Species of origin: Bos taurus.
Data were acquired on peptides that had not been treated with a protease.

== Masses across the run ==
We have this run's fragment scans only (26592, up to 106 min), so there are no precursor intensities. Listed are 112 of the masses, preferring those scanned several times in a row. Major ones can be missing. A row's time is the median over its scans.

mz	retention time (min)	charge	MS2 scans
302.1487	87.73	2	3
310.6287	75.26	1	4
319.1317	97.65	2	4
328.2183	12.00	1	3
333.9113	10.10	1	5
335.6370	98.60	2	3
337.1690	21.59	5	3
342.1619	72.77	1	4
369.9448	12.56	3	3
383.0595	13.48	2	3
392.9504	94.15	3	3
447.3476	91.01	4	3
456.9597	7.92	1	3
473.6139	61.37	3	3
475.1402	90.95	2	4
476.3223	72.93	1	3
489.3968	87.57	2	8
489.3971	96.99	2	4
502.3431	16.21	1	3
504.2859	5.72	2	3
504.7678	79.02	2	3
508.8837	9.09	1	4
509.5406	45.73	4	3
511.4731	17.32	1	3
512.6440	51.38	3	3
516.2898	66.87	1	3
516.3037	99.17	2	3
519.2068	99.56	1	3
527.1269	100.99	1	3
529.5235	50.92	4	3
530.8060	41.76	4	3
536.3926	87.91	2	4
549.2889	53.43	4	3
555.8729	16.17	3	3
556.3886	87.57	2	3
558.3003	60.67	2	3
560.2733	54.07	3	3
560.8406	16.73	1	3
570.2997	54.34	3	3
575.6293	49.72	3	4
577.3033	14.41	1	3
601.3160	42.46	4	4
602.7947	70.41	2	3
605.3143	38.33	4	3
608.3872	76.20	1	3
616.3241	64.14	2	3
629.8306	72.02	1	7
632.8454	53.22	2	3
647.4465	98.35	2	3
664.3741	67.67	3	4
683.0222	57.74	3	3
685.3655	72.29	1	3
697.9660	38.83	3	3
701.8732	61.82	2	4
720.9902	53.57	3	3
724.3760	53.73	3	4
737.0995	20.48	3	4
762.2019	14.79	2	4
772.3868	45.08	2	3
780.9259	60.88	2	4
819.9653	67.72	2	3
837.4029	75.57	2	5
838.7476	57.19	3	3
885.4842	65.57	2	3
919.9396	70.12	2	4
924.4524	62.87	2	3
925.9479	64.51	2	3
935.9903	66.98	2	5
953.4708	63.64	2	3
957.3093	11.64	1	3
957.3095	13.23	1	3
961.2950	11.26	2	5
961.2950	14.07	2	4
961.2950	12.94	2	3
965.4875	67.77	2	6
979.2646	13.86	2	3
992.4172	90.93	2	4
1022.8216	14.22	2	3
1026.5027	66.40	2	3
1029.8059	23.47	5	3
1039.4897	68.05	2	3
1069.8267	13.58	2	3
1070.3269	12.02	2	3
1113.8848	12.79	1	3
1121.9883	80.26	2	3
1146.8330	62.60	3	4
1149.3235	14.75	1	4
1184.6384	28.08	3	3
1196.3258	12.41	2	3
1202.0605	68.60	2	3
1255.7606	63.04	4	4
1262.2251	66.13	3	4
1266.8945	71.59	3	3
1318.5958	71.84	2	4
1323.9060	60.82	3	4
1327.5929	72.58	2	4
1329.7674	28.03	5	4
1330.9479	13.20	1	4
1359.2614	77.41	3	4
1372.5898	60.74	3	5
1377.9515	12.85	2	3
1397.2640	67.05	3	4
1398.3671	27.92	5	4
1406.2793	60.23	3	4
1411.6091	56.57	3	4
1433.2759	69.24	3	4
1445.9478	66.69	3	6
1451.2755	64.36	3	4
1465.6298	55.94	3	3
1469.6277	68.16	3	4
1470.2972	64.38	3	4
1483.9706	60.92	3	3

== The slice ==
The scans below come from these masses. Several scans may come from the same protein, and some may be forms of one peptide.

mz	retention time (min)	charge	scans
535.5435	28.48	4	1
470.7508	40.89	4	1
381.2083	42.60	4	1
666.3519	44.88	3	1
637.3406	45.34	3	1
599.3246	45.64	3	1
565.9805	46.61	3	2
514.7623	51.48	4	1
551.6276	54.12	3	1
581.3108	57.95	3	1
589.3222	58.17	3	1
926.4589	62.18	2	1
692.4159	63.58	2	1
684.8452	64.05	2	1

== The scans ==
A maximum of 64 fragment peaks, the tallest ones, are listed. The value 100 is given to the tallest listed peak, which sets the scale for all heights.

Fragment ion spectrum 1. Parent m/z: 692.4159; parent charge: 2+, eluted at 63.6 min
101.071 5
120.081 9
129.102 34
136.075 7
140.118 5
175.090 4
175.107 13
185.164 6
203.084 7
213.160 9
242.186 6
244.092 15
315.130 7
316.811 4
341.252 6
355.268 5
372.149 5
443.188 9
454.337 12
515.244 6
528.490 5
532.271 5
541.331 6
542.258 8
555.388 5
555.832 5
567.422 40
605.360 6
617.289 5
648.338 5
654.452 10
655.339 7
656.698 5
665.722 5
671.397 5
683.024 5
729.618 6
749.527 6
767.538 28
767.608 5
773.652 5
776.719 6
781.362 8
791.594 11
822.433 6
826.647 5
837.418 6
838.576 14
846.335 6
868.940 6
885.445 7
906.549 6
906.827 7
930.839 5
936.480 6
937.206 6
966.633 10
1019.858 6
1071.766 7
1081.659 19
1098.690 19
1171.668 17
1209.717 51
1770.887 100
Candidates, best first:
1) VLKILSLAQDQVG (99%)
Peaks accounted for: b_11 (1209.717) | b_5 (567.422) | b_7 (767.538) | b_10 (1081.659) | y_11 (1171.668) | b_8 (838.576) | y_2 (175.107) | b_4 (454.337) | b_6 (654.452) | b_9 (966.633) | internal AQDQ (443.188) | b_2 (213.160) | internal AQD (315.130) | b_10^2+ (541.331) | b_3 (341.252) | b_7-H2O (749.527) | a_2 (185.164) | b_11^2+ (605.360) | Imm-Q (101.071) | y_6 (617.289) | internal QDQ (372.149) | internal LKI (355.268)

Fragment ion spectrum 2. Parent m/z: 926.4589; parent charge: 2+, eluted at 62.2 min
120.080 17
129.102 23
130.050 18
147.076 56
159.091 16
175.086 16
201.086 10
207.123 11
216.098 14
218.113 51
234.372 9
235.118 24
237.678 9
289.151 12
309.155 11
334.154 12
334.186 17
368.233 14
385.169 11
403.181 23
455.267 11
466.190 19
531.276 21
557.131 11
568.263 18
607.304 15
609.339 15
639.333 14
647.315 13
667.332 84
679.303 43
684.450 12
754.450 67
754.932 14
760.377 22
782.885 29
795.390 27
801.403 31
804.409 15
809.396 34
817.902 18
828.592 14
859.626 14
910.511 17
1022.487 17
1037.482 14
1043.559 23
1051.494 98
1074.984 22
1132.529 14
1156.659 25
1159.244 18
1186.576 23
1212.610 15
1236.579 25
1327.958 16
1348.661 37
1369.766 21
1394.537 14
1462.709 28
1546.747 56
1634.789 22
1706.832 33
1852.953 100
Candidates, best first:
1) FWPHVPTDAPSLNTAAQ (99%)
Peaks accounted for: b_9 (1051.494) | b_5 (667.332) | y_1 (147.076) | y_2 (218.113) | b_12 (1348.661) | y_8 (801.403) | b_13 (1462.709) | b_15 (1634.789) | y_1-NH3 (130.050) | b_4 (568.263) | b_15^2+ (817.902) | internal PHV (334.186) | Imm-F (120.080) | Imm-W (159.091) | a_5 (639.333) | internal PHVPTD (647.315) | y_3 (289.151) | b_2 (334.154) | internal PTDA (385.169) | y_2-NH3 (201.086)
Apparently also in the isolation window: EPGAENVLTLQGLKPDTA, 2+, precursor 926.99. Ions: y_4 (403.181) | y_5 (531.276) | y_11 (1156.659) | y_13 (1369.766)

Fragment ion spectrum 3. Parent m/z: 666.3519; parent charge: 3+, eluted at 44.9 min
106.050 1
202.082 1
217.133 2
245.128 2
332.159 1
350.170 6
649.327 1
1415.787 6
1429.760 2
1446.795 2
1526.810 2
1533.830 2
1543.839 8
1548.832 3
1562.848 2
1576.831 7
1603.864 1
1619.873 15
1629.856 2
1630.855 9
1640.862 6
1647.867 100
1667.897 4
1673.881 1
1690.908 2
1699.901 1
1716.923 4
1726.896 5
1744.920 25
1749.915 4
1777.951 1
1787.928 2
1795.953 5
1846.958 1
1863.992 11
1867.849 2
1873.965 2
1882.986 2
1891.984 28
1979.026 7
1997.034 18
Candidates, best first:
1) NSQGFRVQKREVFAPFS (99%)
Peaks accounted for: b_14 (1647.867) | b_16 (1891.984) | b_15 (1744.920) | p (1997.034) | a_14 (1619.873) | a_16 (1863.992) | b_13 (1576.831) | y_3 (350.170) | b_15-H2O (1726.896) | y_15 (1795.953) | a_15 (1716.923) | y_14 (1667.897) | a_13 (1548.832) | internal PF (245.128) | b_14-H2O (1629.856) | b_12 (1429.760) | b_16-H2O (1873.965) | internal PF-CO (217.133) | y_16 (1882.986) | y_1 (106.050) | y_3-H2O (332.159) | y_15-H2O (1777.951) | y_6-H2O (649.327) | b_2 (202.082)

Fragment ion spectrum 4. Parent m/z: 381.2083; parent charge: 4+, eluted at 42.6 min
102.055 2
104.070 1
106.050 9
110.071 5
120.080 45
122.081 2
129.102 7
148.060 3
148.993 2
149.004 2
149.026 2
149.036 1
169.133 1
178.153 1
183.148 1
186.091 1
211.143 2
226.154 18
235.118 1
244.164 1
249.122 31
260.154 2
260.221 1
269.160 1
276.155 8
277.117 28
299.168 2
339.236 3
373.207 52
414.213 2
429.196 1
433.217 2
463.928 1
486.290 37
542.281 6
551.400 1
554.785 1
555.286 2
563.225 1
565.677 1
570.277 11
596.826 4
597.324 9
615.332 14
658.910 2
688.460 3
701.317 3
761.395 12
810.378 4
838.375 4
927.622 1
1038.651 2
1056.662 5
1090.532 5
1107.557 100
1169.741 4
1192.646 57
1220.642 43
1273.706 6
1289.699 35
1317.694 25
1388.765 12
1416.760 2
Candidates, best first:
1) REFHMHLRLPVS (98%)
Peaks accounted for: b_8 (1107.557) | a_9 (1192.646) | Imm-F (120.080) | b_9 (1220.642) | a_10 (1289.699) | b_10 (1317.694) | a_11 (1388.765) | b_4 (570.277) | y_1 (106.050) | a_4 (542.281) | Imm-H (110.071) | b_8-NH3 (1090.532) | a_6 (810.378) | b_6 (838.375) | b_5 (701.317) | b_3 (433.217) | b_11 (1416.760) | Imm-E (102.055)

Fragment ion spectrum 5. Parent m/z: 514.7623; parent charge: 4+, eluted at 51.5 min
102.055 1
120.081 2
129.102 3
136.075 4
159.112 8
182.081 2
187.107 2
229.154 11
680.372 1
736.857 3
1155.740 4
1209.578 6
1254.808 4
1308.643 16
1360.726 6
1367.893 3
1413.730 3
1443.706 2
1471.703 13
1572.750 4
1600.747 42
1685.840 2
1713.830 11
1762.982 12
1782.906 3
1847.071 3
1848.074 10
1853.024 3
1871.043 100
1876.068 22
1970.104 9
Candidates, best first:
1) REGALHREEMVYELNPL (90%)
Peaks accounted for: b_13 (1600.747) | b_11 (1308.643) | b_12 (1471.703) | b_14 (1713.830) | y_2 (229.154) | b_10 (1209.578) | Imm-Y (136.075) | a_13 (1572.750) | a_12 (1443.706) | a_14 (1685.840) | Imm-E (102.055)

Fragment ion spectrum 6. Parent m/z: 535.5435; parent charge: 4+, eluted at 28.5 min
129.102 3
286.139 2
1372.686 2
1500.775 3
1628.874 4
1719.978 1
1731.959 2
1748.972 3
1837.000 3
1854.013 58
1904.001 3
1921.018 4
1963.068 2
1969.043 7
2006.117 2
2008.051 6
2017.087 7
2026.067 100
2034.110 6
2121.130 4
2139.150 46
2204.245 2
Candidates, best first:
1) IGDPKKKYTRYEKIGQGAS (90%)
Peaks accounted for: y_18 (2026.067) | y_16 (1854.013) | p (2139.150) | y_17 (1969.043) | b_18-NH3 (2017.087) | y_18-H2O (2008.051) | b_18 (2034.110) | y_14 (1628.874) | y_16-NH3 (1837.000) | y_13 (1500.775) | a_18 (2006.117) | y_12 (1372.686) | b_3 (286.139) | b_17 (1963.068)

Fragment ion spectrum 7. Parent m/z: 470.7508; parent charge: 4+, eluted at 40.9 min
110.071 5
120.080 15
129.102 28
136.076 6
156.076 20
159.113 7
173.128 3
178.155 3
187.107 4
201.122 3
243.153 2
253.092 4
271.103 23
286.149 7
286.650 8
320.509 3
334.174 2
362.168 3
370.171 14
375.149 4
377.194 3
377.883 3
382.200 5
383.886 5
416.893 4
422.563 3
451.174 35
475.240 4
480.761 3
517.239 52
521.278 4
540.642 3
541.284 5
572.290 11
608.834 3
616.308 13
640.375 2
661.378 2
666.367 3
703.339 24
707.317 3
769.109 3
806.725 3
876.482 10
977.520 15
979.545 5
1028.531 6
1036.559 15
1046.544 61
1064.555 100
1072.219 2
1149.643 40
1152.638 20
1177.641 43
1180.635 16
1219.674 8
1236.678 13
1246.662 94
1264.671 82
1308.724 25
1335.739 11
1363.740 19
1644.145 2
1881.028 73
Candidates, best first:
1) REPRSHLTSISVFVDH (99%)
Peaks accounted for: b_9 (1064.555) | b_11-H2O (1246.662) | b_11 (1264.671) | b_9-H2O (1046.544) | y_4 (517.239) | b_10 (1177.641) | a_10 (1149.643) | y_6 (703.339) | y_2 (271.103) | y_1 (156.076) | b_12 (1363.740) | a_9 (1036.559) | b_8 (977.520) | Imm-F (120.080) | y_3 (370.171) | a_11 (1236.678) | y_5 (616.308) | a_12 (1335.739) | b_7 (876.482) | internal SV-CO (159.113) | b_2 (286.149) | Imm-H (110.071) | b_6^2+ (382.200) | internal SV (187.107) | y_2-H2O (253.092) | internal SI-CO (173.128) | internal SI (201.122) | internal FVD (362.168) | internal SVF (334.174)

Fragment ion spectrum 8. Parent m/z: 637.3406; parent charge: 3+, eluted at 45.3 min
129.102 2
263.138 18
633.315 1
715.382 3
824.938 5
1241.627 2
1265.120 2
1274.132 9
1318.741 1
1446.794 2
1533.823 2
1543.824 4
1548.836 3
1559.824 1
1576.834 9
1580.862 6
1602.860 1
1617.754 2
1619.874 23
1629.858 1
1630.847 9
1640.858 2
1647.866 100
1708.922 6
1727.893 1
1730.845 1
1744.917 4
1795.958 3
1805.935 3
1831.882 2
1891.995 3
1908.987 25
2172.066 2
Relative to scan 3, this peptide measures about 87.03 Da lighter. Recurring here: that scan's b_13, b_14 and b_15. Shifted by that mass: scan 3's y_3 to 263.138 (y_2 here), y_14 to 1580.862 (y_13 here), y_15 to 1708.922 (y_14 here), y_16 to 1795.958 (y_15 here).
Candidates, best first:
1) NSQGFRVQKREVFAPF (90%)
Peaks accounted for: b_14 (1647.866) | a_14 (1619.874) | y_2 (263.138) | b_13 (1576.834) | b_14-NH3 (1630.847) | y_14 (1708.922) | y_13 (1580.862) | b_15 (1744.917) | a_13 (1548.836) | y_15 (1795.958) | b_12^2+ (715.382) | b_15-NH3 (1727.893) | b_14-H2O (1629.858)
Apparently also in the isolation window: RATEKETIEVFM[+15.9949]RSSFKDIDQ, 4+, precursor 637.32. Ions: y_13 (1617.754) | y_14 (1730.845) | y_15 (1831.882) | b_18 (2172.066)

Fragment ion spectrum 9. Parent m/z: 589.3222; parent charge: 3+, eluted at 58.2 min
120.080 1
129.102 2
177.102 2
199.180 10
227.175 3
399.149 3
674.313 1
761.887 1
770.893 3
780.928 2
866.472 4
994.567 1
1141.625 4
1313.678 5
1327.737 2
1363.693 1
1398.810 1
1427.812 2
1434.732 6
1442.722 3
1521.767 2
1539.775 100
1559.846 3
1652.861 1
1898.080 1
Candidates, best first:
1) IIPEGDFKSFVRVTAS (90%)
Peaks accounted for: y_14 (1539.775) | a_2 (199.180) | y_12 (1313.678) | y_10 (1141.625) | y_8 (866.472) | b_2 (227.175) | y_13 (1442.722) | internal PEGD (399.149) | y_14-H2O (1521.767) | Imm-F (120.080) | internal PEGDFK (674.313) | y_9 (994.567) | y_15 (1652.861)

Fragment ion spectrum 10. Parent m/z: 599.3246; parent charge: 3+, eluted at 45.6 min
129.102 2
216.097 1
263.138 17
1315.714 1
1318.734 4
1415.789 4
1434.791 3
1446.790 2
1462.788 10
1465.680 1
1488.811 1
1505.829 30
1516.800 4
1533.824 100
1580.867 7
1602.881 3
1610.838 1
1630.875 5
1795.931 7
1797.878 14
Relative to scan 8, the neutral mass is about 114.05 Da lighter. The peaks in common include that scan's y_2 and y_13. Shifted by that mass: that scan's b_13 to 1462.788 (b_12 here), b_14 to 1533.824 (b_13 here), b_15 to 1630.875 (b_14 here).
Candidates, best first:
1) SQGFRVQKREVFAPF (90%)
Peaks accounted for: b_13 (1533.824) | y_12-H2O (1505.829) | y_2 (263.138) | b_12 (1462.788) | y_13 (1580.867) | b_14 (1630.875) | b_13-NH3 (1516.800) | a_12 (1434.791) | a_14 (1602.881) | b_11 (1315.714) | b_2 (216.097)

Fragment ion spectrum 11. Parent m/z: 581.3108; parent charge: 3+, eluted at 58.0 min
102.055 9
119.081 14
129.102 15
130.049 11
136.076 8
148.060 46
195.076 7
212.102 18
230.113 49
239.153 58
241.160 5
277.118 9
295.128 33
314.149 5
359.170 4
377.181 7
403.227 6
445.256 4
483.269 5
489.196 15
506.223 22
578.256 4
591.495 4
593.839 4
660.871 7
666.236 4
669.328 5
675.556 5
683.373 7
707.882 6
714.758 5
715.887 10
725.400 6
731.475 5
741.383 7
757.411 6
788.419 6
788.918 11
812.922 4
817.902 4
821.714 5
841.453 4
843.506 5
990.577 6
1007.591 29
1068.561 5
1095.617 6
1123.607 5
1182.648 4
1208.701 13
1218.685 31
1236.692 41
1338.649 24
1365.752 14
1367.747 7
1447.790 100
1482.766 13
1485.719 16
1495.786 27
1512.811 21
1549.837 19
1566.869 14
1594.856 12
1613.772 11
Candidates, best first:
1) TQFEVKKYVLPNFE (99%)
Peaks accounted for: b_12 (1447.790) | b_2 (230.113) | y_1 (148.060) | b_10 (1236.692) | y_2 (295.128) | b_10-H2O (1218.685) | y_12-NH3 (1495.786) | b_4 (506.223) | y_12 (1512.811) | b_2-H2O (212.102) | b_4-NH3 (489.196) | a_13 (1566.869) | a_10 (1208.701) | b_13 (1594.856) | y_1-H2O (130.049) | b_12-NH3^2+ (715.887) | y_2-H2O (277.118) | Imm-E (102.055) | Imm-Y (136.076) | y_11^2+ (683.373) | b_3 (377.181) | a_9 (1095.617) | b_9 (1123.607) | b_3-H2O (359.170)

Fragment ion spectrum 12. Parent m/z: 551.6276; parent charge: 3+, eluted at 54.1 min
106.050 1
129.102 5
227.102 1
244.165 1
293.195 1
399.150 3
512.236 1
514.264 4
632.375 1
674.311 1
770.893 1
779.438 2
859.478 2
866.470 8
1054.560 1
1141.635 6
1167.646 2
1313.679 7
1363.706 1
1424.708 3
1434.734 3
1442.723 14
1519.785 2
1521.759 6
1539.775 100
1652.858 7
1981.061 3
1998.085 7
Compared with scan 9, the neutral mass is about 113.08 Da lighter. Recurring here: that scan's y_8, y_10, y_12, y_13 and y_14.
Candidates, best first:
1) IPEGDFKSFVRVTAS (99%)
Peaks accounted for: y_14 (1539.775) | y_13 (1442.723) | y_8 (866.470) | y_12 (1313.679) | p (1652.858) | y_14-H2O (1521.759) | y_10 (1141.635) | internal PEGD (399.150) | y_13-H2O (1424.708) | y_7 (779.438) | b_5 (512.236) | internal PE (227.102) | y_1 (106.050) | y_6 (632.375) | internal PEGDFK (674.311)

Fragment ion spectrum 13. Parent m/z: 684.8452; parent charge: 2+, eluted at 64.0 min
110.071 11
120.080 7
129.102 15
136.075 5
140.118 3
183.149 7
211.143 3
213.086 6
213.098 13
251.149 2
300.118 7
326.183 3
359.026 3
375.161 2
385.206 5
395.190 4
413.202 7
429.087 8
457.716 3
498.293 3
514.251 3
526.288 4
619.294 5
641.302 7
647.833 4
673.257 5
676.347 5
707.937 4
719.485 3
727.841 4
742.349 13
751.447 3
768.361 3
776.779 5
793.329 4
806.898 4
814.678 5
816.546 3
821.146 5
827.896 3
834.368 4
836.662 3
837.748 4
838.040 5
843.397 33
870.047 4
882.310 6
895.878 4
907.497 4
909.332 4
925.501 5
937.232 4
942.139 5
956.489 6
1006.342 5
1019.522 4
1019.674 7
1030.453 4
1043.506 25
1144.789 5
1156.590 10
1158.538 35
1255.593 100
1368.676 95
Candidates, best first:
1) LPDSLTTWEIHG (99%)
Peaks accounted for: y_11 (1255.593) | p (1368.676) | y_10 (1158.538) | y_7 (843.397) | b_9 (1043.506) | y_6 (742.349) | y_2 (213.098) | Imm-H (110.071) | b_10 (1156.590) | y_5 (641.302) | a_2 (183.149) | internal PDS (300.118) | b_4 (413.202) | internal PD (213.086) | y_8 (956.489) | a_4 (385.206) | y_11-H2O^2+ (619.294) | b_4-H2O (395.190) | b_5 (526.288) | a_5 (498.293) | internal PDSLT (514.251) | b_2 (211.143) | y_3 (326.183) | internal IH (251.149)

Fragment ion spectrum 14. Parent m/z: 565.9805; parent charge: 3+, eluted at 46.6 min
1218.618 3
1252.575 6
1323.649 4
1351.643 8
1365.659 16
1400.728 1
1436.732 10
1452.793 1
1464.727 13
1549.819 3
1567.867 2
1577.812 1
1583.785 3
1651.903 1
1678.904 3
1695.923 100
Candidates, best first:
1) SRAAFRLFETRITQ (55%)
Peaks accounted for: p (1695.923) | y_12 (1452.793)
Apparently also in the isolation window: LPQSYLIHEHM[+15.9949]VIT, 3+, precursor 566.30. Ions: b_10 (1218.618) | b_11 (1365.659) | b_12 (1464.727) | b_13 (1577.812) | y_13 (1583.785)

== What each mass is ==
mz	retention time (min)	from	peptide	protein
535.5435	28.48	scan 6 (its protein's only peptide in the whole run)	IGDPKKKYTRYEKIGQGAS	PAK2 (rests on one peptide)
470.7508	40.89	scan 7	REPRSHLTSISVFVDH	C4
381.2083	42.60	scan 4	REFHMHLRLPVS	C4
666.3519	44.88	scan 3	NSQGFRVQKREVFAPFS	C4
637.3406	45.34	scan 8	NSQGFRVQKREVFAPF	C4
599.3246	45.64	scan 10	SQGFRVQKREVFAPF	C4
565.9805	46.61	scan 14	SRAAFRLFETRITQ (uncertain)	C4, if the peptide is right
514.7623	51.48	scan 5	REGALHREEMVYELNPL	C4
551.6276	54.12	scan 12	IPEGDFKSFVRVTAS	C4
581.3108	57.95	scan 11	TQFEVKKYVLPNFE	C4
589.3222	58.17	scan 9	IIPEGDFKSFVRVTAS	C4
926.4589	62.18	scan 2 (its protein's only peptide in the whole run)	FWPHVPTDAPSLNTAAQ	MUTYH (rests on one peptide)
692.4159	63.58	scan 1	VLKILSLAQDQVG	C4
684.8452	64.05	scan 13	LPDSLTTWEIHG	C4

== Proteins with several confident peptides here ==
- Scans 1, 3, 4, 5, 7, 8, 9, 10, 11, 12 and 13: 11 peptides of Complement C4 (C4, P01030). These scans cover residues 179-195, 228-241, 518-533, 797-808, 829-840, 933-949, 966-981 and 1080-1092 of its 1741 residues. Scan 14 may belong here too.